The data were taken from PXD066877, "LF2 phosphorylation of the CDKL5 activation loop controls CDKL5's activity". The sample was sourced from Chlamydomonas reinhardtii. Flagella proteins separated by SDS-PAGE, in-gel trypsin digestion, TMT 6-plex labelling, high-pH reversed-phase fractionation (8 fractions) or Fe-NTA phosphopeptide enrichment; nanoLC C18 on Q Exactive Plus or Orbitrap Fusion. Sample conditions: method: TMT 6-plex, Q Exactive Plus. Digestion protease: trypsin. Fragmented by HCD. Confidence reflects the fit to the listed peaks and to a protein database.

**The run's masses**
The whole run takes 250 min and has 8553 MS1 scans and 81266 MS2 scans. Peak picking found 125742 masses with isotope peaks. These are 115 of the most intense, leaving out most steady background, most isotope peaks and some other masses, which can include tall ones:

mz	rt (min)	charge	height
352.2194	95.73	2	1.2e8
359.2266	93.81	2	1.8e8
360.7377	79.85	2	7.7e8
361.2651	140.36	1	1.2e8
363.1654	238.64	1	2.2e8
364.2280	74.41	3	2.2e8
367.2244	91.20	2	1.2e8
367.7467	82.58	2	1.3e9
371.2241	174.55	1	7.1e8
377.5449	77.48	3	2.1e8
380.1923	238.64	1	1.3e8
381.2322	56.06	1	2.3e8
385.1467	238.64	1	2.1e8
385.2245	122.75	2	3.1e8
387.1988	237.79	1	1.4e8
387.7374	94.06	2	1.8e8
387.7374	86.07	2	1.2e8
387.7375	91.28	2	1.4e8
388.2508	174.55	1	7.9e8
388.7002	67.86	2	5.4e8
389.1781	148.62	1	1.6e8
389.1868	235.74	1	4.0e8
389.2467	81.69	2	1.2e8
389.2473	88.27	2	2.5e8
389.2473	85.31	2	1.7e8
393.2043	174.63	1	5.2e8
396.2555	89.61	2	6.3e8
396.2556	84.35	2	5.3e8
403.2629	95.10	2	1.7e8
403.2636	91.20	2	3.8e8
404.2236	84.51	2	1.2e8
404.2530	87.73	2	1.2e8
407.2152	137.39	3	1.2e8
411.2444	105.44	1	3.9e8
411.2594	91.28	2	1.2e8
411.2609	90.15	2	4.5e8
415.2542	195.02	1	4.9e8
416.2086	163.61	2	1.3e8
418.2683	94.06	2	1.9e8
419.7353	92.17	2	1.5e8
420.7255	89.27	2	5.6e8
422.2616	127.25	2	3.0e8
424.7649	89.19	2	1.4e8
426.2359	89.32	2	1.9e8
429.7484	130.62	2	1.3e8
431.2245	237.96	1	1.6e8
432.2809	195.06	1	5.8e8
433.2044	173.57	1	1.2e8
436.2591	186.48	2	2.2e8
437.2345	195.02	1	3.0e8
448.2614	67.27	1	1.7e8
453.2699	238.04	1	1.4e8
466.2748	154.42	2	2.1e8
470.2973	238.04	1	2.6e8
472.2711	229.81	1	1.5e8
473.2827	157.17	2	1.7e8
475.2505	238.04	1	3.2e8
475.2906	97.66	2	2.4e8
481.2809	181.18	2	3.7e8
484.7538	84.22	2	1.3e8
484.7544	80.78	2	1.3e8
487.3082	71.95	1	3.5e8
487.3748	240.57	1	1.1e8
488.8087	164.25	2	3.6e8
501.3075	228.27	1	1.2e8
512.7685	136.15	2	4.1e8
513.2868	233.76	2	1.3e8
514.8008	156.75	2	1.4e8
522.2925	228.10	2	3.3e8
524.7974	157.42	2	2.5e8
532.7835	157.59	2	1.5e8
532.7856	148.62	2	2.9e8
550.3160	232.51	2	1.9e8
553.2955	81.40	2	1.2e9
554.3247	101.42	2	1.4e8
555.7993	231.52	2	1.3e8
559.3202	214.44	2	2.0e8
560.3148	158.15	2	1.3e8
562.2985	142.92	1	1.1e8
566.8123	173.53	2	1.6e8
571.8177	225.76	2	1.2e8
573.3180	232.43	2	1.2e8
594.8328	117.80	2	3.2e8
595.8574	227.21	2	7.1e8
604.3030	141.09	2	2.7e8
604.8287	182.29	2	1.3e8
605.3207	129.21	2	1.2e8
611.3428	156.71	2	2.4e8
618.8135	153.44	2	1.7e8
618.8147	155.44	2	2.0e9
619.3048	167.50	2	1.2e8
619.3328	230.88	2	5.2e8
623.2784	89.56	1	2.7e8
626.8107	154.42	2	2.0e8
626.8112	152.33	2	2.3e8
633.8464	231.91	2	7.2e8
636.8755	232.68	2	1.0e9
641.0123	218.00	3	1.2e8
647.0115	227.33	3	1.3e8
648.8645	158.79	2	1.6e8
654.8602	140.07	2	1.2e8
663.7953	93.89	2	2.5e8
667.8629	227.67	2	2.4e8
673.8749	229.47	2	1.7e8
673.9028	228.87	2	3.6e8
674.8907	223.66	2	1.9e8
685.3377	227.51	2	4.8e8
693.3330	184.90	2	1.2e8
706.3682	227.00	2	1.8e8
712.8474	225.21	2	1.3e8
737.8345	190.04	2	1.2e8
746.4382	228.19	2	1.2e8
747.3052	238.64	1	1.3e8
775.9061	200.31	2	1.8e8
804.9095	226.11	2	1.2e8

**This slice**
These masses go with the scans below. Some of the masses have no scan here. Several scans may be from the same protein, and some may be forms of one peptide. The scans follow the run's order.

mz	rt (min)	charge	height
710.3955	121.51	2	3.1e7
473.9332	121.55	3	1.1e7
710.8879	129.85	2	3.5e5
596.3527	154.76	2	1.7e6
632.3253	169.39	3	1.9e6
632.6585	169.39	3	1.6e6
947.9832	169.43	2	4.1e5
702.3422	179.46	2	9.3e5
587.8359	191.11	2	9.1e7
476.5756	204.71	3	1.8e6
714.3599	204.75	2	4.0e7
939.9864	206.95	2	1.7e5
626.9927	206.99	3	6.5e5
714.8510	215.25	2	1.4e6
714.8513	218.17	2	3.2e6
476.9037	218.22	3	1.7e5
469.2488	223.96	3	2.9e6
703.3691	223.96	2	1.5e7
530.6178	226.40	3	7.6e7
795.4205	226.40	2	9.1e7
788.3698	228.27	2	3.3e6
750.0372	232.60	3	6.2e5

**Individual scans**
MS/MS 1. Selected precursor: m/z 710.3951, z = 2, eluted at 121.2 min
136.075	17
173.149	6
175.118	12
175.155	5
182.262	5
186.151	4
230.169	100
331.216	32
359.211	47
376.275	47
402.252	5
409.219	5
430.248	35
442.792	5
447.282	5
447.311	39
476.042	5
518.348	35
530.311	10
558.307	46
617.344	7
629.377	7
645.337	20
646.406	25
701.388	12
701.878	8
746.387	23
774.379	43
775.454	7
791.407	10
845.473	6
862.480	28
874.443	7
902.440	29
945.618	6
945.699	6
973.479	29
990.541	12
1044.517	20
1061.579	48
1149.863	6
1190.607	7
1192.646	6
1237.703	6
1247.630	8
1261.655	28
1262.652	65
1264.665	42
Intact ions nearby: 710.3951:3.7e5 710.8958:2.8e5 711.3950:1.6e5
Peaks accounted for:
* 230.169 = cleaved tag
* 331.216 = a(1)
* 359.211 = b(1)
* 376.275 = y(1)
* 402.252 = a(2)
* 430.248 = b(2)
* 447.311 = y(2)
* 518.348 = y(3)
* 530.311 = a(3)
* 558.307 = b(3)
* 617.344 = a(4)
* 629.377 = y(4)-NH3
* 645.337 = b(4)
* 646.406 = y(4)
* 701.388 = p-H2O^2+
* 701.878 = p-NH3^2+
* 746.387 = a(5)
* 774.379 = b(5)
* 775.454 = y(5)
* 862.480 = y(6)
* 874.443 = a(6)
* 902.440 = b(6)
* 973.479 = b(7)
* 990.541 = y(7)
* 1044.517 = b(8)
* 1061.579 = y(8)
Hits:
1. (+229.16)-EAQSEQAAK(+229.16), high, 99%
From: Flagellar radial spoke protein 2 (RSP2, Q6UBQ3)

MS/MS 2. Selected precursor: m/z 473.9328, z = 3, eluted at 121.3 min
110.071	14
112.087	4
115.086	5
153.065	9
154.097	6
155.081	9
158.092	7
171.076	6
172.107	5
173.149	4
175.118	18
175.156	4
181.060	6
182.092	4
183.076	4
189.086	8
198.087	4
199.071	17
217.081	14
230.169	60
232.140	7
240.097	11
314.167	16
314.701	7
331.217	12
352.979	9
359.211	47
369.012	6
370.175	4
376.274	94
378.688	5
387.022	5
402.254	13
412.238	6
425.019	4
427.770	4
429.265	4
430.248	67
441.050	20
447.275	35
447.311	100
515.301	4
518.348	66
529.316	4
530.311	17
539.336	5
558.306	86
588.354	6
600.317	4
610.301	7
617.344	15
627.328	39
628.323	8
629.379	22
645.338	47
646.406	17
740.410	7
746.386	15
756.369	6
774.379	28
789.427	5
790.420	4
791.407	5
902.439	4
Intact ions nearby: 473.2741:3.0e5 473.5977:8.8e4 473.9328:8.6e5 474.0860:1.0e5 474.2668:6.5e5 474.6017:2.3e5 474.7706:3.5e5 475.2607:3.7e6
The same neutral mass as scan 1, at another charge and at about the same time. Shared peaks include scan 1's b(3), b(4), b(5), b(6), y(1), y(2), y(3) and y(4).
Peaks accounted for:
* 189.086 = SE-CO internal
* 199.071 = SE-H2O internal
* 217.081 = SE internal
* 230.169 = cleaved tag
* 331.217 = a(1)
* 359.211 = b(1)
* 376.274 = y(1)
* 402.254 = a(2)
* 412.238 = b(2)-H2O
* 430.248 = b(2)
* 447.311 = y(2)
* 518.348 = y(3)
* 530.311 = a(3)
* 558.306 = b(3)
* 617.344 = a(4)
* 627.328 = b(4)-H2O
* 629.379 = y(4)-NH3
* 645.338 = b(4)
* 646.406 = y(4)
* 746.386 = a(5)
* 756.369 = b(5)-H2O
* 774.379 = b(5)
* 902.439 = b(6)
Hits:
1. (+229.16)-EAQSEQAAK(+229.16), high, 99%
From: Flagellar radial spoke protein 2 (RSP2, Q6UBQ3)

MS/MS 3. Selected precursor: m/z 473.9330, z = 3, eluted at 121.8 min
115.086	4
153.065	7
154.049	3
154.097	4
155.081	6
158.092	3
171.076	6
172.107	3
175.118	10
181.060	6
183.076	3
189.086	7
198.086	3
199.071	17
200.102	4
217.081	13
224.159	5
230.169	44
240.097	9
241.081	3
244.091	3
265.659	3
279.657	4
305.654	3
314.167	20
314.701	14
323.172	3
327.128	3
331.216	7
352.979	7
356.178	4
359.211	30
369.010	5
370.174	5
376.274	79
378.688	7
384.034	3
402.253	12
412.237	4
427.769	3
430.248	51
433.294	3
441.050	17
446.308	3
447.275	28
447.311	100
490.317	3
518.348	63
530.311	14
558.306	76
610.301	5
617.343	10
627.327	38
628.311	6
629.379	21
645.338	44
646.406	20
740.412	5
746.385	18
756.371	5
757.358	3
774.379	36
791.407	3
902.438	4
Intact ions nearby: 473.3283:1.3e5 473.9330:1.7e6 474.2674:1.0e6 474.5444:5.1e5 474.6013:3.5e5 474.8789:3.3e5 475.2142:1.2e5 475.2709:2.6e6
The same precursor as scan 2. Shared peaks include scan 2's b(3), b(4), b(5), b(6), y(1), y(2), y(3) and y(4).
Peaks accounted for:
* 172.107 = AQ-CO internal
* 189.086 = SE-CO internal
* 199.071 = SE-H2O internal
* 200.102 = AQ internal
* 217.081 = SE internal
* 224.159 = y(2)^2+
* 230.169 = cleaved tag
* 331.216 = a(1)
* 359.211 = b(1)
* 376.274 = y(1)
* 402.253 = a(2)
* 412.237 = b(2)-H2O
* 430.248 = b(2)
* 447.311 = y(2)
* 518.348 = y(3)
* 530.311 = a(3)
* 558.306 = b(3)
* 617.343 = a(4)
* 627.327 = b(4)-H2O
* 628.311 = b(4)-NH3
* 629.379 = y(4)-NH3
* 645.338 = b(4)
* 646.406 = y(4)
* 746.385 = a(5)
* 756.371 = b(5)-H2O
* 757.358 = b(5)-NH3
* 774.379 = b(5)
* 902.438 = b(6)
Hits:
1. (+229.16)-EAQSEQAAK(+229.16), high, 99%
From: Flagellar radial spoke protein 2 (RSP2, Q6UBQ3)

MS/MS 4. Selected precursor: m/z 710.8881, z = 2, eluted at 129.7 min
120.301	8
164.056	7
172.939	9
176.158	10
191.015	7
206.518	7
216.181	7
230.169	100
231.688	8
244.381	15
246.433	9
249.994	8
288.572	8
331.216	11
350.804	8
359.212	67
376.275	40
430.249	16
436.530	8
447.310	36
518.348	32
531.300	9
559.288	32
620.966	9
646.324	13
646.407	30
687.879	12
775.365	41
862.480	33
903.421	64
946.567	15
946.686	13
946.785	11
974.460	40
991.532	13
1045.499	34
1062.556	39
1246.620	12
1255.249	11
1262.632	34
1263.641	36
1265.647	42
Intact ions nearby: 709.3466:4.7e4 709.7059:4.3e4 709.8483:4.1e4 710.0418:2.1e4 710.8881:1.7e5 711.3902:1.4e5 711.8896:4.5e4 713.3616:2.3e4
Against scan 3, the neutral mass is about 0.98 Da heavier. Shared peaks include that scan's b(1), b(2), y(1), y(2), y(3) and y(4). Moved by the same mass: scan 3's b(3) to 559.288, b(4) to 646.324, b(5) to 775.365, b(6) to 903.421.
Peaks accounted for:
* 230.169 = cleaved tag
* 331.216 = a(1)
* 359.212 = b(1)
* 376.275 = y(1)
* 430.249 = b(2)
* 447.310 = y(2)
* 518.348 = y(3)
* 531.300 = a(3)
* 559.288 = b(3)
* 646.324 = b(4)
* 646.407 = y(4)
* 775.365 = b(5)
* 862.480 = y(6)
* 903.421 = b(6)
* 974.460 = b(7)
* 991.532 = y(7)
* 1045.499 = b(8)
* 1062.556 = y(8)
Hits:
1. (+229.16)-EAQ(+0.98)SEQAAK(+229.16), high, 99%
From: Flagellar radial spoke protein 2 (RSP2, Q6UBQ3)

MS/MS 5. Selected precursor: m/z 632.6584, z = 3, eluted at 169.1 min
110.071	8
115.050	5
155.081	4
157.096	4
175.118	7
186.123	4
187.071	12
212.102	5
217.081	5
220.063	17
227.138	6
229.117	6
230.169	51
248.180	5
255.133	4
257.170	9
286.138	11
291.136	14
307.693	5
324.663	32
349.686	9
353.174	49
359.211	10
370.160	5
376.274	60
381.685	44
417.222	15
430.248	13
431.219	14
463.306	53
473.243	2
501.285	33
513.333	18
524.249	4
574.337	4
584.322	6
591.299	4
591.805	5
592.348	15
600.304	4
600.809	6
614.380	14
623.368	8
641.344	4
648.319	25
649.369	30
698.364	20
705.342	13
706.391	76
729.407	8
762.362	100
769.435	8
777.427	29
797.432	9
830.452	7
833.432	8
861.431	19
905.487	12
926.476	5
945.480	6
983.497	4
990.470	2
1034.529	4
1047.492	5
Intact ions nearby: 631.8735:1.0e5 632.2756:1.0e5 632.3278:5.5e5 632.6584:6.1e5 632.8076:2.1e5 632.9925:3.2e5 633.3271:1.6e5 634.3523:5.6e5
Peaks accounted for:
* 115.050 = GG internal
* 157.096 = GV internal
* 187.071 = EG internal
* 217.081 = ES internal
* 229.117 = VE internal
* 230.169 = cleaved tag
* 286.138 = GVE internal
* 359.211 = b(1)
* 376.274 = y(1)
* 430.248 = b(2)
* 463.306 = y(2)
* 501.285 = b(3)
* 574.337 = y(3)-H2O
* 584.322 = b(4)-CH4SO
* 592.348 = y(3)
* 641.344 = b(5)-CH4SO
* 648.319 = b(4)
* 649.369 = y(4)
* 698.364 = b(6)-CH4SO
* 705.342 = b(5)
* 706.391 = y(5)
* 762.362 = b(6)
* 777.427 = y(6)
* 797.432 = b(7)-CH4SO
* 830.452 = y(7)-H2O
* 833.432 = a(7)
* 861.431 = b(7)
* 905.487 = y(8)
* 926.476 = b(8)-CH4SO
* 983.497 = b(9)-CH4SO
* 990.470 = b(8)
* 1034.529 = y(9)
* 1047.492 = b(9)
Hits:
1. (+229.16)-EAAM(+15.99)GGVEGAAGGESK(+229.16) with an M+1 precursor, high, 99%
From: Cilia- and flagella-associated protein 43 (CHLRE_16g691440v5, A0A2K3CWA0)

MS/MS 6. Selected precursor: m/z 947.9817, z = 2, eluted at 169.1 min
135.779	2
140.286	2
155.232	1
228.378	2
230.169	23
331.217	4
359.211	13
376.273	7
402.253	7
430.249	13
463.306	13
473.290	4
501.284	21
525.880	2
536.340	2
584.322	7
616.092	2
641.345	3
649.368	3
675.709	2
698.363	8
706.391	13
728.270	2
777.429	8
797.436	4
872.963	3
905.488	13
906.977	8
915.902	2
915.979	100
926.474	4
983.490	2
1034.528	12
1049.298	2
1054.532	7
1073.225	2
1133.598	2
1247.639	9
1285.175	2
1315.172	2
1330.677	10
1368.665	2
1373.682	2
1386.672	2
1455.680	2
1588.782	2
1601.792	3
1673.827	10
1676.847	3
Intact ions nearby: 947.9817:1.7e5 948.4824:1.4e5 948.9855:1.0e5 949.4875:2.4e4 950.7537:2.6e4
Peaks accounted for:
* 230.169 = cleaved tag
* 331.217 = a(1)
* 359.211 = b(1)
* 376.273 = y(1)
* 402.253 = a(2)
* 430.249 = b(2)
* 463.306 = y(2)
* 473.290 = a(3)
* 501.284 = b(3)
* 584.322 = b(4)-CH4SO
* 641.345 = b(5)-CH4SO
* 649.368 = y(4)
* 698.363 = b(6)-CH4SO
* 706.391 = y(5)
* 777.429 = y(6)
* 797.436 = b(7)-CH4SO
* 905.488 = y(8)
* 915.979 = p-CH4SO^2+
* 926.474 = b(8)-CH4SO
* 983.490 = b(9)-CH4SO
* 1034.528 = y(9)
* 1054.532 = b(10)-CH4SO
* 1133.598 = y(10)
* 1247.639 = y(12)
* 1330.677 = y(13)-CH4SO
* 1455.680 = b(15)-CH4SO
Hits:
1. (+229.16)-EAAM(+15.99)GGVEGAAGGESK(+229.16), high, 99%
From: Cilia- and flagella-associated protein 43 (CHLRE_16g691440v5, A0A2K3CWA0)

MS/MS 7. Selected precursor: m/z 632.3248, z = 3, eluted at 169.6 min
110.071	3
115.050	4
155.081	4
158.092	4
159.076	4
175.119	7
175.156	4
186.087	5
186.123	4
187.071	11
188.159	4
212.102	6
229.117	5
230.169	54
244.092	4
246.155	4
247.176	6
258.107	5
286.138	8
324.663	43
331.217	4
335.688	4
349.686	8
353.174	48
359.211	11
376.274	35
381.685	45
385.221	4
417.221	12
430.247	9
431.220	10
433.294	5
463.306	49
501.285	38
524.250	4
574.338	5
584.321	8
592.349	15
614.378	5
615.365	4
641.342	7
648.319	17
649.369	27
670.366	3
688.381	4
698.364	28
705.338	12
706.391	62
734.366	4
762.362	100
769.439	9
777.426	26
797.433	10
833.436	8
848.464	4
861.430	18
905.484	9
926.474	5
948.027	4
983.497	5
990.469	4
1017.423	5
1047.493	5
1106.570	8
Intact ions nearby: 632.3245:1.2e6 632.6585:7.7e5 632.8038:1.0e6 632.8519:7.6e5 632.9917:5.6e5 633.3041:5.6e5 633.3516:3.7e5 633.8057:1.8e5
The same neutral mass as scan 6, in a different charge state. Shared peaks include scan 6's b(2), b(3), y(1), y(2), y(4), y(5), y(6) and y(8).
Peaks accounted for:
* 115.050 = GG internal
* 159.076 = EG-CO internal
* 186.087 = AGG internal
* 187.071 = EG internal
* 229.117 = VE internal
* 230.169 = cleaved tag
* 244.092 = GGE internal
* 258.107 = EGA internal
* 286.138 = GVE internal
* 331.217 = a(1)
* 359.211 = b(1)
* 376.274 = y(1)
* 430.247 = b(2)
* 463.306 = y(2)
* 501.285 = b(3)
* 574.338 = y(3)-H2O
* 584.321 = b(4)-CH4SO
* 592.349 = y(3)
* 641.342 = b(5)-CH4SO
* 648.319 = b(4)
* 649.369 = y(4)
* 688.381 = y(5)-H2O
* 698.364 = b(6)-CH4SO
* 705.338 = b(5)
* 706.391 = y(5)
* 734.366 = a(6)
* 762.362 = b(6)
* 777.426 = y(6)
* 797.433 = b(7)-CH4SO
* 833.436 = a(7)
* 848.464 = y(7)
* 861.430 = b(7)
* 905.484 = y(8)
* 926.474 = b(8)-CH4SO
* 983.497 = b(9)-CH4SO
* 990.469 = b(8)
* 1047.493 = b(9)
Hits:
1. (+229.16)-EAAM(+15.99)GGVEGAAGGESK(+229.16), high, 99%
From: Cilia- and flagella-associated protein 43 (CHLRE_16g691440v5, A0A2K3CWA0)

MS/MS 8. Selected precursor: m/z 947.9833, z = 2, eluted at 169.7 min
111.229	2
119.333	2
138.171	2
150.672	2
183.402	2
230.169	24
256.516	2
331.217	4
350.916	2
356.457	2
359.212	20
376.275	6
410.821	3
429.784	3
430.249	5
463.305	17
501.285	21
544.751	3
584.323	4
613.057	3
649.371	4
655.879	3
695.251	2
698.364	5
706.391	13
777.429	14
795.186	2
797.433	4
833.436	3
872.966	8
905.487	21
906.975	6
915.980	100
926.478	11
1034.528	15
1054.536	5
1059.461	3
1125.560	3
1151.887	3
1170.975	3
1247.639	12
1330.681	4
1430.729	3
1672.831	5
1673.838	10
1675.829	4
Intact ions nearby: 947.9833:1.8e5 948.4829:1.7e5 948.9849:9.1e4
The same neutral mass as scan 7, in a different charge state and at about the same time. Shared peaks include scan 7's b(2), b(3), y(1), y(2), y(4), y(5), y(6) and y(8).
Peaks accounted for:
* 230.169 = cleaved tag
* 331.217 = a(1)
* 359.212 = b(1)
* 376.275 = y(1)
* 430.249 = b(2)
* 463.305 = y(2)
* 501.285 = b(3)
* 584.323 = b(4)-CH4SO
* 649.371 = y(4)
* 698.364 = b(6)-CH4SO
* 706.391 = y(5)
* 777.429 = y(6)
* 797.433 = b(7)-CH4SO
* 905.487 = y(8)
* 915.980 = p-CH4SO^2+
* 926.478 = b(8)-CH4SO
* 1034.528 = y(9)
* 1054.536 = b(10)-CH4SO
* 1247.639 = y(12)
* 1330.681 = y(13)-CH4SO
Hits:
1. (+229.16)-EAAM(+15.99)GGVEGAAGGESK(+229.16), high, 99%
From: Cilia- and flagella-associated protein 43 (CHLRE_16g691440v5, A0A2K3CWA0)

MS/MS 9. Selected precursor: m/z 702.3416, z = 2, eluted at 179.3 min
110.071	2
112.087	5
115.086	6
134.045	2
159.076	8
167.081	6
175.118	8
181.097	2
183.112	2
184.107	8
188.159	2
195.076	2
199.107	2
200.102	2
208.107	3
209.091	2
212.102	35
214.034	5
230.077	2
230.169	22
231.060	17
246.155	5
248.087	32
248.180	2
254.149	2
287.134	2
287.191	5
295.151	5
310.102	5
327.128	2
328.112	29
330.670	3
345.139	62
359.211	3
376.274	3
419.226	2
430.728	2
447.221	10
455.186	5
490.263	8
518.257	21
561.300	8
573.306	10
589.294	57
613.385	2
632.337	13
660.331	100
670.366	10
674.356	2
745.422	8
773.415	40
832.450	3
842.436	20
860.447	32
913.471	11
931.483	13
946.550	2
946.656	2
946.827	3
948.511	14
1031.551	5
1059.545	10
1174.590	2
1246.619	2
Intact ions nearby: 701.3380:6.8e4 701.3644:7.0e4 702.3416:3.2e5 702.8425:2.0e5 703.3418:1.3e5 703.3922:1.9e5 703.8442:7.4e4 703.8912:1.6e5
Peaks accounted for:
* 134.045 = y(1)
* 159.076 = SA internal
* 184.107 = PN-CO internal
* 200.102 = AQ internal
* 212.102 = PN internal
* 230.077 = y(2)-H2O
* 230.169 = cleaved tag
* 231.060 = y(2)-NH3
* 248.087 = y(2)
* 287.134 = SAQ internal
* 287.191 = b(1)
* 327.128 = y(3)-H2O
* 328.112 = y(3)-NH3
* 345.139 = y(3)
* 419.226 = a(2)
* 447.221 = b(2)
* 455.186 = y(4)-H2O
* 490.263 = a(3)
* 518.257 = b(3)
* 561.300 = a(4)
* 589.294 = b(4)
* 632.337 = a(5)
* 660.331 = b(5)
* 745.422 = a(6)
* 773.415 = b(6)
* 832.450 = a(7)
* 842.436 = b(7)-H2O
* 860.447 = b(7)
* 913.471 = b(8)-H2O
* 931.483 = b(8)
* 1031.551 = a(9)
* 1059.545 = b(9)
Hits:
1. (+229.16)-GC(+57.02)AAAISAQPND, high, 99%
From: Flagellar radial spoke protein 2 (RSP2, Q6UBQ3)

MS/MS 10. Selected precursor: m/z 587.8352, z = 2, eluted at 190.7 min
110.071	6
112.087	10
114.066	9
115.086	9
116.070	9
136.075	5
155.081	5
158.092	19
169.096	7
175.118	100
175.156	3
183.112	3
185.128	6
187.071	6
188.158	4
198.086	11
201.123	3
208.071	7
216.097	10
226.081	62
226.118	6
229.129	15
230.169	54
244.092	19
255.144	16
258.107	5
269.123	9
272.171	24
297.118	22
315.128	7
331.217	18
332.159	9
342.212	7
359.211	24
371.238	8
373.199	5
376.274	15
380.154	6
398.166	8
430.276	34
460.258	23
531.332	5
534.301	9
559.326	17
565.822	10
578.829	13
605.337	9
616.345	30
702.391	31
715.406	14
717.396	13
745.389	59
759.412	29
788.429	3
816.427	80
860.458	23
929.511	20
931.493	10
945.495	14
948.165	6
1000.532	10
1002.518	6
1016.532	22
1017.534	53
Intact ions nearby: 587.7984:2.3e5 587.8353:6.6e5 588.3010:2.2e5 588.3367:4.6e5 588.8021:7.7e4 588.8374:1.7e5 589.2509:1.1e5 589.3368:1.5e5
Peaks accounted for:
* 112.087 = imm. R-NH3
* 158.092 = y(1)-NH3
* 175.118 = y(1)
* 183.112 = TV-H2O internal
* 185.128 = AL internal
* 187.071 = GE internal
* 201.123 = TV internal
* 229.129 = y(2)-NH3
* 230.169 = cleaved tag
* 258.107 = GEA internal
* 331.217 = a(1)
* 342.212 = y(3)-NH3
* 359.211 = b(1)
* 430.276 = y(4)
* 460.258 = b(2)
* 531.332 = a(3)
* 559.326 = b(3)
* 578.829 = p-H2O^2+
* 616.345 = b(4)
* 715.406 = y(7)
* 717.396 = a(5)
* 745.389 = b(5)
* 788.429 = a(6)
* 816.427 = b(6)
* 929.511 = b(7)
Hits:
1. (+229.16)-ETVGEALAR, high, 99%
From: Flagellar radial spoke protein 2 (RSP2, Q6UBQ3)

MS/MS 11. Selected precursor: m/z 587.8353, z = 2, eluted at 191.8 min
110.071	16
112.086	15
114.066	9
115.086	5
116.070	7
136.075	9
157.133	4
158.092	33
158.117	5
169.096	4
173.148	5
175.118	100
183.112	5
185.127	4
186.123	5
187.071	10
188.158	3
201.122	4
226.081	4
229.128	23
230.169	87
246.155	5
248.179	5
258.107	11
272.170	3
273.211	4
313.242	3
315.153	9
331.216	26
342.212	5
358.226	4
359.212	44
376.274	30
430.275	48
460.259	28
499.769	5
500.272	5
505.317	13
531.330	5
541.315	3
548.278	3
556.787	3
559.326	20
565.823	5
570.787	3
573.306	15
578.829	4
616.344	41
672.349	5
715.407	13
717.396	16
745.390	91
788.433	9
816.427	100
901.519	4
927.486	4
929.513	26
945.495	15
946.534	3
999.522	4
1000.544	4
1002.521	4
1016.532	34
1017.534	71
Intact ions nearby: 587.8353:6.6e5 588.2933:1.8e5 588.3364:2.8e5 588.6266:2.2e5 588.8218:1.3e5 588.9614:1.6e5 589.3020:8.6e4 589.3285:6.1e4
Same precursor as scan 10. The peaks in common include that scan's b(3), b(4), b(5), b(6), b(7), y(1), y(4) and y(7).
Peaks accounted for:
* 112.086 = imm. R-NH3
* 157.133 = AL-CO internal
* 158.092 = y(1)-NH3
* 175.118 = y(1)
* 183.112 = TV-H2O internal
* 185.127 = AL internal
* 187.071 = GE internal
* 201.122 = TV internal
* 229.128 = y(2)-NH3
* 230.169 = cleaved tag
* 246.155 = y(2)
* 258.107 = GEA internal
* 331.216 = a(1)
* 342.212 = y(3)-NH3
* 359.212 = b(1)
* 430.275 = y(4)
* 460.259 = b(2)
* 531.330 = a(3)
* 541.315 = b(3)-H2O
* 559.326 = b(3)
* 578.829 = p-H2O^2+
* 616.344 = b(4)
* 715.407 = y(7)
* 717.396 = a(5)
* 745.390 = b(5)
* 788.433 = a(6)
* 816.427 = b(6)
* 901.519 = a(7)
* 929.513 = b(7)
* 1000.544 = b(8)
Hits:
1. (+229.16)-ETVGEALAR, high, 99%
From: Flagellar radial spoke protein 2 (RSP2, Q6UBQ3)

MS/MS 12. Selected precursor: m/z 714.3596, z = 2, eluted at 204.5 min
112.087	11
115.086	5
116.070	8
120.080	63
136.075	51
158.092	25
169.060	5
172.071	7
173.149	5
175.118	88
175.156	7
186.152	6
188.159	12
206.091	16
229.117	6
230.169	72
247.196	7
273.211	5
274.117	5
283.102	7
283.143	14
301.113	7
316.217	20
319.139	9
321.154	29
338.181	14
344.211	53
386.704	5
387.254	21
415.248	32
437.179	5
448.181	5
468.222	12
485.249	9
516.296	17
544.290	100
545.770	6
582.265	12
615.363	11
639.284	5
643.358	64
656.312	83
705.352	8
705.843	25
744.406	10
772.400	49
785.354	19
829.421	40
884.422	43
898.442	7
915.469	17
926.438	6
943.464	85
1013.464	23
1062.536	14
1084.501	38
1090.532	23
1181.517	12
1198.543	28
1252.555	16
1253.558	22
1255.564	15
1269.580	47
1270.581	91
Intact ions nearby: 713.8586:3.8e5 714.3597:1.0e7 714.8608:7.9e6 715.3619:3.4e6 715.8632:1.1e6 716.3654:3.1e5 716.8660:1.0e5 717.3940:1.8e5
Peaks accounted for:
* 112.087 = imm. R-NH3
* 120.080 = imm. F
* 136.075 = imm. Y
* 158.092 = y(1)-NH3
* 172.071 = GN internal
* 175.118 = y(1)
* 229.117 = EV internal
* 230.169 = cleaved tag
* 283.102 = EGN-H2O internal
* 301.113 = EGN internal
* 316.217 = a(1)
* 319.139 = GNF internal
* 321.154 = y(2)-NH3
* 338.181 = y(2)
* 344.211 = b(1)
* 387.254 = a(2)
* 415.248 = b(2)
* 448.181 = EGNF internal
* 468.222 = y(3)-NH3
* 485.249 = y(3)
* 516.296 = a(3)
* 544.290 = b(3)
* 582.265 = y(4)-NH3
* 615.363 = a(4)
* 639.284 = y(5)-NH3
* 643.358 = b(4)
* 656.312 = y(5)
* 705.352 = p-H2O^2+
* 705.843 = p-NH3^2+
* 744.406 = a(5)
* 772.400 = b(5)
* 785.354 = y(6)
* 829.421 = b(6)
* 884.422 = y(7)
* 915.469 = a(7)
* 926.438 = b(7)-NH3
* 943.464 = b(7)
* 1013.464 = y(8)
* 1062.536 = a(8)
* 1084.501 = y(9)
* 1090.532 = b(8)
Hits:
1. (+229.16)-NAEVEGNFYR, high, 99%
From: Flagellar radial spoke protein 2 (RSP2, Q6UBQ3)

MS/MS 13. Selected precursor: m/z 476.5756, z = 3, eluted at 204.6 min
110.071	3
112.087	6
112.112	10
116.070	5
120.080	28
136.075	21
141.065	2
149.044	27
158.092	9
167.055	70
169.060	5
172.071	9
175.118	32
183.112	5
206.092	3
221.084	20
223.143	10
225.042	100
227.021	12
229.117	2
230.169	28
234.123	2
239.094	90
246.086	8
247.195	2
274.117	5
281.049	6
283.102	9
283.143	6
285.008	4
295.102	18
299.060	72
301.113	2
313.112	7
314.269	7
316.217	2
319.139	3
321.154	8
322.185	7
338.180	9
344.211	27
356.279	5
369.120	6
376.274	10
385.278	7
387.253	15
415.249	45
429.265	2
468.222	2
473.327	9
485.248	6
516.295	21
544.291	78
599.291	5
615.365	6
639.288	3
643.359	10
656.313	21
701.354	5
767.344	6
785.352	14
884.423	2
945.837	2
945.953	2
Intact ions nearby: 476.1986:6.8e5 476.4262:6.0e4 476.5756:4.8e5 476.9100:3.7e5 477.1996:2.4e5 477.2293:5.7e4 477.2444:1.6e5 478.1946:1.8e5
The same neutral mass as scan 12, in a different charge state and at about the same time. Recurring here: scan 12's b(3), b(4), y(1), y(2), y(3), y(5), y(6) and y(7).
Peaks accounted for:
* 112.087 = imm. R-NH3
* 120.080 = imm. F
* 136.075 = imm. Y
* 158.092 = y(1)-NH3
* 175.118 = y(1)
* 230.169 = cleaved tag
* 283.102 = EGN-H2O internal
* 301.113 = EGN internal
* 316.217 = a(1)
* 319.139 = GNF internal
* 321.154 = y(2)-NH3
* 338.180 = y(2)
* 344.211 = b(1)
* 387.253 = a(2)
* 415.249 = b(2)
* 468.222 = y(3)-NH3
* 485.248 = y(3)
* 516.295 = a(3)
* 544.291 = b(3)
* 599.291 = y(4)
* 615.365 = a(4)
* 639.288 = y(5)-NH3
* 643.359 = b(4)
* 656.313 = y(5)
* 767.344 = y(6)-H2O
* 785.352 = y(6)
* 884.423 = y(7)
Hits:
1. (+229.16)-NAEVEGNFYR, high, 99%
From: Flagellar radial spoke protein 2 (RSP2, Q6UBQ3)

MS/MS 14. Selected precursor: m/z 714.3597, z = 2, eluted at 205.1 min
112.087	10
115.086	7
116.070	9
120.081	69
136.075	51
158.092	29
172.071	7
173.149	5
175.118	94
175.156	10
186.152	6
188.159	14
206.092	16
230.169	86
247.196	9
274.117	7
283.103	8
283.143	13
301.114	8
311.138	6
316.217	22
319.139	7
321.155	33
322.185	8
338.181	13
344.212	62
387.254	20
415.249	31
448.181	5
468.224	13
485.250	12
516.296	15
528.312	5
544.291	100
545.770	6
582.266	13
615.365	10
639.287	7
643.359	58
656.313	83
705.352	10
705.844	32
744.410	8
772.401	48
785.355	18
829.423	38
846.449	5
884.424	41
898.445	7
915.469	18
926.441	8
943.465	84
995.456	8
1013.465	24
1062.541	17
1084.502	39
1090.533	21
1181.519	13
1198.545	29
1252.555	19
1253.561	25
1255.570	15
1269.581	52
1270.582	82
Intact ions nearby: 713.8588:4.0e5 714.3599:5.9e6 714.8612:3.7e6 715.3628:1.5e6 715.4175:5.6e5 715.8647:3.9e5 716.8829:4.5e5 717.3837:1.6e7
The same neutral mass as scan 13, at another charge and at about the same time. Shared peaks include scan 13's b(3), b(4), y(1), y(2), y(3), y(5), y(6) and y(7).
Peaks accounted for:
* 112.087 = imm. R-NH3
* 120.081 = imm. F
* 136.075 = imm. Y
* 158.092 = y(1)-NH3
* 172.071 = GN internal
* 175.118 = y(1)
* 230.169 = cleaved tag
* 283.103 = EGN-H2O internal
* 283.143 = FY-CO internal
* 301.114 = EGN internal
* 311.138 = FY internal
* 316.217 = a(1)
* 319.139 = GNF internal
* 321.155 = y(2)-NH3
* 338.181 = y(2)
* 344.212 = b(1)
* 387.254 = a(2)
* 415.249 = b(2)
* 448.181 = EGNF internal
* 468.224 = y(3)-NH3
* 485.250 = y(3)
* 516.296 = a(3)
* 544.291 = b(3)
* 582.266 = y(4)-NH3
* 615.365 = a(4)
* 639.287 = y(5)-NH3
* 643.359 = b(4)
* 656.313 = y(5)
* 705.352 = p-H2O^2+
* 705.844 = p-NH3^2+
* 744.410 = a(5)
* 772.401 = b(5)
* 785.355 = y(6)
* 829.423 = b(6)
* 884.424 = y(7)
* 915.469 = a(7)
* 926.441 = b(7)-NH3
* 943.465 = b(7)
* 995.456 = y(8)-H2O
* 1013.465 = y(8)
* 1062.541 = a(8)
* 1084.502 = y(9)
* 1090.533 = b(8)
Hits:
1. (+229.16)-NAEVEGNFYR, high, 99%
From: Flagellar radial spoke protein 2 (RSP2, Q6UBQ3)

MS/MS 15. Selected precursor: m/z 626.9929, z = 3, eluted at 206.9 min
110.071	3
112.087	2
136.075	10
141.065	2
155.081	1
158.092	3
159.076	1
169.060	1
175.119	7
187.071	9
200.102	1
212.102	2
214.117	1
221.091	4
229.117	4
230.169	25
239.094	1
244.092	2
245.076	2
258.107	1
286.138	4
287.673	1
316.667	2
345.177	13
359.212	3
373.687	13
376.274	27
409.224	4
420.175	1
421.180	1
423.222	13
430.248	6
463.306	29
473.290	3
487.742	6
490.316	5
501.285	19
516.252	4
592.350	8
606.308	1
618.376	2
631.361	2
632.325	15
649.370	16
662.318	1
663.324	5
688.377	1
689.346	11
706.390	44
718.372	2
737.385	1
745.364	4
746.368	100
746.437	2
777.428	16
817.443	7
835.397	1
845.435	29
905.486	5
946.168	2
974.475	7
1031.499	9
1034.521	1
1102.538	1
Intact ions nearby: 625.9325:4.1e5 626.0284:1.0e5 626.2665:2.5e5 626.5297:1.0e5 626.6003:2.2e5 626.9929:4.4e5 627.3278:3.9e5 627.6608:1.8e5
Compared with scan 6, the neutral mass is about 15.99 Da lighter. Recurring here: scan 6's b(3), y(1), y(2), y(4), y(5), y(6), y(8) and y(9).
Peaks accounted for:
* 159.076 = EG-CO internal
* 169.060 = EG-H2O internal
* 187.071 = EG internal
* 200.102 = GAA internal
* 214.117 = GGV internal
* 229.117 = VE internal
* 230.169 = cleaved tag
* 244.092 = GGE internal
* 258.107 = EGA internal
* 286.138 = GVE internal
* 287.673 = y(3)-H2O^2+
* 359.212 = b(1)
* 376.274 = y(1)
* 430.248 = b(2)
* 463.306 = y(2)
* 473.290 = a(3)
* 501.285 = b(3)
* 592.350 = y(3)
* 631.361 = y(4)-H2O
* 632.325 = b(4)
* 649.370 = y(4)
* 688.377 = y(5)-H2O
* 689.346 = b(5)
* 706.390 = y(5)
* 718.372 = a(6)
* 746.368 = b(6)
* 777.428 = y(6)
* 817.443 = a(7)
* 845.435 = b(7)
* 905.486 = y(8)
* 974.475 = b(8)
* 1031.499 = b(9)
* 1034.521 = y(9)
* 1102.538 = b(10)
Hits:
1. (+229.16)-EAAMGGVEGAAGGESK(+229.16), high, 99%
From: Cilia- and flagella-associated protein 43 (CHLRE_16g691440v5, A0A2K3CWA0)

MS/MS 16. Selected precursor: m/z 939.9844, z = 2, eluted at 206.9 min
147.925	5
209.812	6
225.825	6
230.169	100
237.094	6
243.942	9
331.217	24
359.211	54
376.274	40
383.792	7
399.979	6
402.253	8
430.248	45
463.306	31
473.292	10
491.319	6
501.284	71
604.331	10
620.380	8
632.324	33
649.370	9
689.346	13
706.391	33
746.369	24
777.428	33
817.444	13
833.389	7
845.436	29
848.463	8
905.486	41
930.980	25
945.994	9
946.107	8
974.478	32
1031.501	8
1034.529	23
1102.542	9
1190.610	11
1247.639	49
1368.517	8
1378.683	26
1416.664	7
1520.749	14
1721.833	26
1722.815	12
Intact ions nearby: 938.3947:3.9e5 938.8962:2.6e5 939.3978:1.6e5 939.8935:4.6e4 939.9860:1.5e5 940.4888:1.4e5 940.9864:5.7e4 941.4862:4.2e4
The same neutral mass as scan 15, at another charge and at about the same time. The peaks in common include scan 15's b(10), y(1), y(2), y(4), y(5), y(6), y(8) and y(9).
Peaks accounted for:
* 230.169 = cleaved tag
* 331.217 = a(1)
* 359.211 = b(1)
* 376.274 = y(1)
* 402.253 = a(2)
* 430.248 = b(2)
* 463.306 = y(2)
* 473.292 = a(3)
* 501.284 = b(3)
* 604.331 = a(4)
* 632.324 = b(4)
* 649.370 = y(4)
* 689.346 = b(5)
* 706.391 = y(5)
* 746.369 = b(6)
* 777.428 = y(6)
* 817.444 = a(7)
* 845.436 = b(7)
* 848.463 = y(7)
* 905.486 = y(8)
* 930.980 = p-H2O^2+
* 974.478 = b(8)
* 1031.501 = b(9)
* 1034.529 = y(9)
* 1102.542 = b(10)
* 1190.610 = y(11)
* 1247.639 = y(12)
* 1378.683 = y(13)
* 1416.664 = b(14)
* 1520.749 = y(15)
Hits:
1. (+229.16)-EAAMGGVEGAAGGESK(+229.16), high, 99%
From: Cilia- and flagella-associated protein 43 (CHLRE_16g691440v5, A0A2K3CWA0)

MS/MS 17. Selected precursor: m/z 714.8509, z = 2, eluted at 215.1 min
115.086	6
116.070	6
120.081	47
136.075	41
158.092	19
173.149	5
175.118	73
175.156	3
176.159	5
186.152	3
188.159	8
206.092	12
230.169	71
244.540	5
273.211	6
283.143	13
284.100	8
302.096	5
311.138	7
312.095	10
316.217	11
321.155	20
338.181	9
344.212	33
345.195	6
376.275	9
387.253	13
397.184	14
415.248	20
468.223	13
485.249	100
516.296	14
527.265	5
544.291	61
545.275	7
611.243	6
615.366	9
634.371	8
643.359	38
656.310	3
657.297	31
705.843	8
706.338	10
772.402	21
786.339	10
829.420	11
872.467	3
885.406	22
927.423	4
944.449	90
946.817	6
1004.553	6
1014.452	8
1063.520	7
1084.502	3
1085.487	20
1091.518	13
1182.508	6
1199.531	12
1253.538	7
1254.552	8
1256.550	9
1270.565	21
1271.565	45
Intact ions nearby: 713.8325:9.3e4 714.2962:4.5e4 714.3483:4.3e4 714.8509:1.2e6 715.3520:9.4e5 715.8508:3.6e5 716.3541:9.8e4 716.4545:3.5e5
Relative to scan 13, the neutral mass is about 0.98 Da heavier. The peaks in common include scan 13's b(1), b(2), b(3), b(4), y(1), y(2) and y(3). Moved by the same mass: scan 13's y(5) to 657.297, y(6) to 786.339, y(7) to 885.406.
Peaks accounted for:
* 120.081 = imm. F
* 136.075 = imm. Y
* 158.092 = y(1)-NH3
* 175.118 = y(1)
* 230.169 = cleaved tag
* 283.143 = FY-CO internal
* 302.096 = EGN(+0.98) internal
* 311.138 = FY internal
* 316.217 = a(1)
* 321.155 = y(2)-NH3
* 338.181 = y(2)
* 344.212 = b(1)
* 387.253 = a(2)
* 415.248 = b(2)
* 468.223 = y(3)-NH3
* 485.249 = y(3)
* 516.296 = a(3)
* 527.265 = b(3)-NH3
* 544.291 = b(3)
* 615.366 = a(4)
* 643.359 = b(4)
* 657.297 = y(5)
* 705.843 = p-H2O^2+
* 706.338 = p-NH3^2+
* 772.402 = b(5)
* 786.339 = y(6)
* 829.420 = b(6)
* 885.406 = y(7)
* 927.423 = b(7)-NH3
* 944.449 = b(7)
* 1014.452 = y(8)
* 1063.520 = a(8)
* 1085.487 = y(9)
* 1091.518 = b(8)
Hits:
1. (+229.16)-NAEVEGN(+0.98)FYR, high, 99%
From: Flagellar radial spoke protein 2 (RSP2, Q6UBQ3)

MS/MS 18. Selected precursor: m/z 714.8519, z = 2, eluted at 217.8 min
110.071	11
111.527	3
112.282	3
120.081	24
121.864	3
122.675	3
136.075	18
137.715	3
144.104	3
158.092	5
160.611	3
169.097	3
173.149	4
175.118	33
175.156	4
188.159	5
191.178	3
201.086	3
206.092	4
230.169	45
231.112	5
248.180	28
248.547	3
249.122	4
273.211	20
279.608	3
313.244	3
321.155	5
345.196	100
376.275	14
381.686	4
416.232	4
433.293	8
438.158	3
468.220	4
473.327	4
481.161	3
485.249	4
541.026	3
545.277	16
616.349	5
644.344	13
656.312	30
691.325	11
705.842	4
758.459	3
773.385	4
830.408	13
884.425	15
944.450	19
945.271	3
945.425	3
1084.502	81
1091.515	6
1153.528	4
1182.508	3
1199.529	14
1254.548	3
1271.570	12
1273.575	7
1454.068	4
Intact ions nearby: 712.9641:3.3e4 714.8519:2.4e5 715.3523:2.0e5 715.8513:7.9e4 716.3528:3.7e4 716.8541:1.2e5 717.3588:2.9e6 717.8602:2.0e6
Same precursor as scan 17, but 3 min later. A modification may sit on another residue here, which would move the fragments between the two sites. The peaks in common include that scan's b(7), b(8), y(1) and y(3).
Peaks accounted for:
* 120.081 = imm. F
* 136.075 = imm. Y
* 158.092 = y(1)-NH3
* 175.118 = y(1)
* 201.086 = AE internal
* 230.169 = cleaved tag
* 321.155 = y(2)-NH3
* 345.196 = b(1)
* 416.232 = b(2)
* 468.220 = y(3)-NH3
* 485.249 = y(3)
* 545.277 = b(3)
* 616.349 = a(4)
* 644.344 = b(4)
* 656.312 = y(5)
* 705.842 = p-H2O^2+
* 773.385 = b(5)
* 830.408 = b(6)
* 884.425 = y(7)
* 944.450 = b(7)
* 1084.502 = y(9)
* 1091.515 = b(8)
Hits:
1. (+229.16)-N(+0.98)AEVEGNFYR, high, 99%
From: Flagellar radial spoke protein 2 (RSP2, Q6UBQ3)

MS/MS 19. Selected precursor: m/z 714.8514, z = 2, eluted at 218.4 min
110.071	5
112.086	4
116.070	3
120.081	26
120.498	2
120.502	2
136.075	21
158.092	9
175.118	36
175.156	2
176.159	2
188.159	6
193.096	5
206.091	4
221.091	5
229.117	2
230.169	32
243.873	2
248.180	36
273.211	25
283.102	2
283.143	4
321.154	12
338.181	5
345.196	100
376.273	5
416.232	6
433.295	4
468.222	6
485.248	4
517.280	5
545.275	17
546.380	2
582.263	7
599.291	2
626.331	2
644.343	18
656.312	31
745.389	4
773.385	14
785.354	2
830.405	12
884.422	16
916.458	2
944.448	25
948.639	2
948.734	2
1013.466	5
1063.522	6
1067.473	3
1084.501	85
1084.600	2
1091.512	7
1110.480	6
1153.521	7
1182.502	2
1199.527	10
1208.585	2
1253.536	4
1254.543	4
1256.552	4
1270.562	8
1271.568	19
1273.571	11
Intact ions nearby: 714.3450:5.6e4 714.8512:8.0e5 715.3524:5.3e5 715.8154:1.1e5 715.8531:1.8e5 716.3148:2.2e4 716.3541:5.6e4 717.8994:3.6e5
Same precursor as scan 17, but 3 min later. A modification may sit on another residue here, which would move the fragments between the two sites. Recurring here: that scan's b(7), b(8), y(1), y(2) and y(3).
Peaks accounted for:
* 112.086 = imm. R-NH3
* 120.081 = imm. F
* 136.075 = imm. Y
* 158.092 = y(1)-NH3
* 175.118 = y(1)
* 229.117 = EV internal
* 230.169 = cleaved tag
* 321.154 = y(2)-NH3
* 338.181 = y(2)
* 345.196 = b(1)
* 416.232 = b(2)
* 468.222 = y(3)-NH3
* 485.248 = y(3)
* 517.280 = a(3)
* 545.275 = b(3)
* 582.263 = y(4)-NH3
* 599.291 = y(4)
* 626.331 = b(4)-H2O
* 644.343 = b(4)
* 656.312 = y(5)
* 745.389 = a(5)
* 773.385 = b(5)
* 785.354 = y(6)
* 830.405 = b(6)
* 884.422 = y(7)
* 916.458 = a(7)
* 944.448 = b(7)
* 1013.466 = y(8)
* 1063.522 = a(8)
* 1067.473 = y(9)-NH3
* 1084.501 = y(9)
* 1091.512 = b(8)
Hits:
1. (+229.16)-N(+0.98)AEVEGNFYR, high, 99%
From: Flagellar radial spoke protein 2 (RSP2, Q6UBQ3)

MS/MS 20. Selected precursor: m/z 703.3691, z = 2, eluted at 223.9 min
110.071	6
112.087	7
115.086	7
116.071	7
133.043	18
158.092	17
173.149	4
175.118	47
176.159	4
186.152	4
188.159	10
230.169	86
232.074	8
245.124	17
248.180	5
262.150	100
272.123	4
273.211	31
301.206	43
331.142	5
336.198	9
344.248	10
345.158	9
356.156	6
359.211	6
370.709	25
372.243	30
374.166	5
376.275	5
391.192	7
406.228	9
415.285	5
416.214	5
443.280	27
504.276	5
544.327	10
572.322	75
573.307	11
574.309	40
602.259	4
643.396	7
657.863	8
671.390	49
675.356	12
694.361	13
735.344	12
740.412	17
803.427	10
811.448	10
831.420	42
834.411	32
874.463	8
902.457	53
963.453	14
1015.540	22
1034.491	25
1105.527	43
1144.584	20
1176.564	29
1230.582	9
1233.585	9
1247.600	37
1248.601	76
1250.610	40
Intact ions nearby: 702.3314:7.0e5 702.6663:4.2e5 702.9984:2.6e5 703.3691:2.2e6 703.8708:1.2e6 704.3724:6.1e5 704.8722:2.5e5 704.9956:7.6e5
Peaks accounted for:
* 112.087 = imm. R-NH3
* 133.043 = imm. C(cam)
* 158.092 = y(1)-NH3
* 175.118 = y(1)
* 230.169 = cleaved tag
* 232.074 = C(+57.02)A internal
* 245.124 = y(2)-NH3
* 262.150 = y(2)
* 272.123 = AAE internal
* 273.211 = a(1)
* 301.206 = b(1)
* 331.142 = VC(+57.02)A internal
* 344.248 = a(2)
* 345.158 = C(+57.02)AL internal
* 372.243 = b(2)
* 374.166 = y(3)-NH3
* 391.192 = y(3)
* 415.285 = a(3)
* 443.280 = b(3)
* 504.276 = y(4)
* 544.327 = a(4)
* 572.322 = b(4)
* 643.396 = a(5)
* 671.390 = b(5)
* 694.361 = p-H2O^2+
* 735.344 = y(6)
* 803.427 = a(6)
* 831.420 = b(6)
* 834.411 = y(7)
* 874.463 = a(7)
* 902.457 = b(7)
* 963.453 = y(8)
* 1015.540 = b(8)
* 1034.491 = y(9)
* 1105.527 = y(10)
* 1144.584 = b(9)
Hits:
1. (+229.16)-AAAEVC(+57.02)ALESR, high, 99%
From: Cilia- and flagella-associated protein 43 (CHLRE_16g691440v5, A0A2K3CWA0)

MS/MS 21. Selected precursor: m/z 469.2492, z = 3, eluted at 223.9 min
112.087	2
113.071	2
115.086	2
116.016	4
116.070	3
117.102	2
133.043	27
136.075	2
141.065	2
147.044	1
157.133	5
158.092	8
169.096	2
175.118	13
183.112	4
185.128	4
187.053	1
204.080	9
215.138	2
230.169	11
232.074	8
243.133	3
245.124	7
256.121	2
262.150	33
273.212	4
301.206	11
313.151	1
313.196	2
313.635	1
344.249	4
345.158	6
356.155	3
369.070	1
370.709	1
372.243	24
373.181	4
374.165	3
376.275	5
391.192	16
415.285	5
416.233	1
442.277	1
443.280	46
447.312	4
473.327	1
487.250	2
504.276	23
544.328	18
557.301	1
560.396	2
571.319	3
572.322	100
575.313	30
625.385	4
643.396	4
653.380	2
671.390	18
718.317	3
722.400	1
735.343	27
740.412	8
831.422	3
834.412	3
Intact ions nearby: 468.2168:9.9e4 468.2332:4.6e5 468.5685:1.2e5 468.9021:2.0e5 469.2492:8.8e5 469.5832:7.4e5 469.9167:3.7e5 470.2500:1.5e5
Same neutral mass as scan 20, in a different charge state and at about the same time. Shared peaks include that scan's b(5), b(6), y(1), y(2), y(3), y(4), y(6) and y(7).
Peaks accounted for:
* 112.087 = imm. R-NH3
* 133.043 = imm. C(cam)
* 157.133 = AL-CO internal
* 158.092 = y(1)-NH3
* 175.118 = y(1)
* 185.128 = AL internal
* 204.080 = C(+57.02)A-CO internal
* 215.138 = LE-CO internal
* 230.169 = cleaved tag
* 232.074 = C(+57.02)A internal
* 243.133 = LE internal
* 245.124 = y(2)-NH3
* 262.150 = y(2)
* 273.212 = a(1)
* 301.206 = b(1)
* 344.249 = a(2)
* 345.158 = C(+57.02)AL internal
* 372.243 = b(2)
* 373.181 = y(3)-H2O
* 374.165 = y(3)-NH3
* 391.192 = y(3)
* 415.285 = a(3)
* 443.280 = b(3)
* 487.250 = y(4)-NH3
* 504.276 = y(4)
* 544.328 = a(4)
* 557.301 = y(5)-H2O
* 572.322 = b(4)
* 575.313 = y(5)
* 643.396 = a(5)
* 653.380 = b(5)-H2O
* 671.390 = b(5)
* 718.317 = y(6)-NH3
* 735.343 = y(6)
* 831.422 = b(6)
* 834.412 = y(7)
Hits:
1. (+229.16)-AAAEVC(+57.02)ALESR, high, 99%
From: Cilia- and flagella-associated protein 43 (CHLRE_16g691440v5, A0A2K3CWA0)

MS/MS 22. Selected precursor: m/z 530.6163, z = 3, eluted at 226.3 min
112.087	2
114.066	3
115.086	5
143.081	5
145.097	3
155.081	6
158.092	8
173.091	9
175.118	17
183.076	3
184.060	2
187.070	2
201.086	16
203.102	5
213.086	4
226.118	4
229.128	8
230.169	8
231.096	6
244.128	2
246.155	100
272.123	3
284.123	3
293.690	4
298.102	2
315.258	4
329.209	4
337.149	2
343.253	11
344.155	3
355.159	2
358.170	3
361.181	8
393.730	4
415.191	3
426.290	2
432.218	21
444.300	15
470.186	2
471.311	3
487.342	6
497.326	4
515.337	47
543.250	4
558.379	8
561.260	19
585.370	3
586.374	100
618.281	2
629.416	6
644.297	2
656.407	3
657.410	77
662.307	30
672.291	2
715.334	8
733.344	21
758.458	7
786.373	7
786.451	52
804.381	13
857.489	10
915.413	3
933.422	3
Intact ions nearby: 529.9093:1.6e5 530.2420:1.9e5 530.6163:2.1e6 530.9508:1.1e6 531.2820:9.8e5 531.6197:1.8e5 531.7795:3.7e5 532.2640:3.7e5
Peaks accounted for:
* 112.087 = imm. R-NH3
* 115.086 = AA-CO internal
* 143.081 = AA internal
* 145.097 = TA-CO internal
* 155.081 = TA-H2O internal
* 158.092 = y(1)-NH3
* 173.091 = TA internal
* 175.118 = y(1)
* 183.076 = AE-H2O internal
* 187.070 = AD internal
* 201.086 = AE internal
* 203.102 = TE-CO internal
* 213.086 = TE-H2O internal
* 226.118 = TAA-H2O internal
* 229.128 = y(2)-NH3
* 230.169 = cleaved tag
* 231.096 = TE internal
* 244.128 = TAA internal
* 246.155 = y(2)
* 272.123 = AAE internal
* 315.258 = a(1)
* 343.253 = b(1)
* 344.155 = y(3)-NH3
* 358.170 = y(7)-H2O^2+
* 361.181 = y(3)
* 415.191 = y(4)-NH3
* 426.290 = b(2)-H2O
* 432.218 = y(4)
* 444.300 = b(2)
* 487.342 = a(3)
* 497.326 = b(3)-H2O
* 515.337 = b(3)
* 543.250 = y(5)-H2O
* 558.379 = a(4)
* 561.260 = y(5)
* 586.374 = b(4)
* 629.416 = a(5)
* 644.297 = y(6)-H2O
* 657.410 = b(5)
* 662.307 = y(6)
* 715.334 = y(7)-H2O
* 733.344 = y(7)
* 758.458 = a(6)
* 786.373 = y(8)-H2O
* 786.451 = b(6)
* 804.381 = y(8)
* 857.489 = b(7)
* 915.413 = y(9)-H2O
* 933.422 = y(9)
Hits:
1. (+229.16)-LTAAAEAATEADAR, high, 99%
From: Flagellar radial spoke protein 2 (RSP2, Q6UBQ3)

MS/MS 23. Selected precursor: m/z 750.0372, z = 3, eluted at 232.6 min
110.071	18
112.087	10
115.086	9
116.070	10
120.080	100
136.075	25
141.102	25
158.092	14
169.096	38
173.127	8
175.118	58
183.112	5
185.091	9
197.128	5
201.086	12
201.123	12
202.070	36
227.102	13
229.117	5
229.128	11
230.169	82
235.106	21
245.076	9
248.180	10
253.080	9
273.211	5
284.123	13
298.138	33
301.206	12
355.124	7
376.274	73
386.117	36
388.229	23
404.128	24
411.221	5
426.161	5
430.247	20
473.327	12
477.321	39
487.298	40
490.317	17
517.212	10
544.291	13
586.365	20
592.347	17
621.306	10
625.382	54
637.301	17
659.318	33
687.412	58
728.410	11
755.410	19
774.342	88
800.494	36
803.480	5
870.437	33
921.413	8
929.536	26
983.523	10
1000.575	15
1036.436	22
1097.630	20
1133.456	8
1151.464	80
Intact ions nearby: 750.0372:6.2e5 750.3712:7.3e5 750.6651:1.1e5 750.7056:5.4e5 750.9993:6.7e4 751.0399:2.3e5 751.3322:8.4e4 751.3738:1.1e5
Peaks accounted for:
* 112.087 = imm. R-NH3
* 120.080 = imm. F
* 141.102 = PA-CO internal
* 158.092 = y(1)-NH3
* 169.096 = PA internal
* 173.127 = TV-CO internal
* 175.118 = y(1)
* 183.112 = TV-H2O internal
* 201.086 = AE internal
* 201.123 = TV internal
* 229.128 = y(2)-NH3
* 230.169 = cleaved tag
* 273.211 = a(1)
* 284.123 = DPA internal
* 298.138 = PAE internal
* 301.206 = b(1)
* 388.229 = y(4)
* 411.221 = PAEL internal
* 430.247 = b(2)
* 487.298 = y(5)
* 544.291 = b(4)
* 586.365 = y(6)
* 659.318 = b(5)
* 687.412 = y(7)
* 774.342 = b(6)
* 800.494 = y(8)
* 921.413 = b(7)
* 929.536 = y(9)
* 1000.575 = y(10)
* 1036.436 = b(8)
* 1097.630 = y(11)
* 1133.456 = b(9)-H2O
* 1151.464 = b(9)
Hits:
1. (+229.16)-AEGGDDFDDPAELTVVAAAR, high, 99%
From: Cilia- and flagella-associated protein 43 (CHLRE_16g691440v5, A0A2K3CWA0)

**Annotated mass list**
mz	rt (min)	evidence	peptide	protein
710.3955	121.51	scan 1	(+229.16)-EAQSEQAAK(+229.16)	RSP2
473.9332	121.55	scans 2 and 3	(+229.16)-EAQSEQAAK(+229.16)	RSP2
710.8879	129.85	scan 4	(+229.16)-EAQ(+0.98)SEQAAK(+229.16)	RSP2
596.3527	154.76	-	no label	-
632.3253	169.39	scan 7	(+229.16)-EAAM(+15.99)GGVEGAAGGESK(+229.16)	Cilia- and flagella-associated protein 43 (A0A2K3CWA0)
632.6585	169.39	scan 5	(+229.16)-EAAM(+15.99)GGVEGAAGGESK(+229.16) with an M+1 precursor	Cilia- and flagella-associated protein 43 (A0A2K3CWA0)
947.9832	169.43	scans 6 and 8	(+229.16)-EAAM(+15.99)GGVEGAAGGESK(+229.16)	Cilia- and flagella-associated protein 43 (A0A2K3CWA0)
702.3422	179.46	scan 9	(+229.16)-GC(+57.02)AAAISAQPND	RSP2
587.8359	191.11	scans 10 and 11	(+229.16)-ETVGEALAR	RSP2
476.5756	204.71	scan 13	(+229.16)-NAEVEGNFYR	RSP2
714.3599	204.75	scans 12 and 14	(+229.16)-NAEVEGNFYR	RSP2
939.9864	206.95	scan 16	(+229.16)-EAAMGGVEGAAGGESK(+229.16)	Cilia- and flagella-associated protein 43 (A0A2K3CWA0)
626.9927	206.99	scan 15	(+229.16)-EAAMGGVEGAAGGESK(+229.16)	Cilia- and flagella-associated protein 43 (A0A2K3CWA0)
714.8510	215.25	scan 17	(+229.16)-NAEVEGN(+0.98)FYR	RSP2
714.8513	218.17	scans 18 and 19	(+229.16)-N(+0.98)AEVEGNFYR	RSP2
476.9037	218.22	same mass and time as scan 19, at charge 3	(+229.16)-N(+0.98)AEVEGNFYR	RSP2
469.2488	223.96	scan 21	(+229.16)-AAAEVC(+57.02)ALESR	Cilia- and flagella-associated protein 43 (A0A2K3CWA0)
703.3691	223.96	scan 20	(+229.16)-AAAEVC(+57.02)ALESR	Cilia- and flagella-associated protein 43 (A0A2K3CWA0)
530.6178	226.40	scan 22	(+229.16)-LTAAAEAATEADAR	RSP2
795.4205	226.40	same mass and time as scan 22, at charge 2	(+229.16)-LTAAAEAATEADAR	RSP2
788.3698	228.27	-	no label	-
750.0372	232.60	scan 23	(+229.16)-AEGGDDFDDPAELTVVAAAR	Cilia- and flagella-associated protein 43 (A0A2K3CWA0)

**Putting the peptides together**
- Scans 1, 2, 3, 4, 9, 10, 11, 12, 13, 14, 17, 18, 19 and 22: 5 peptides of Flagellar radial spoke protein 2 (RSP2, Q6UBQ3). These scans cover residues 15-35, 50-59, 75-83 and 440-453 of its 738 residues.
- Scans 5, 6, 7, 8, 15, 16, 20, 21 and 23: 3 peptides of Cilia- and flagella-associated protein 43 (CHLRE_16g691440v5, A0A2K3CWA0). These scans cover residues 845-864, 866-881 and 1344-1354 of its 1950 residues.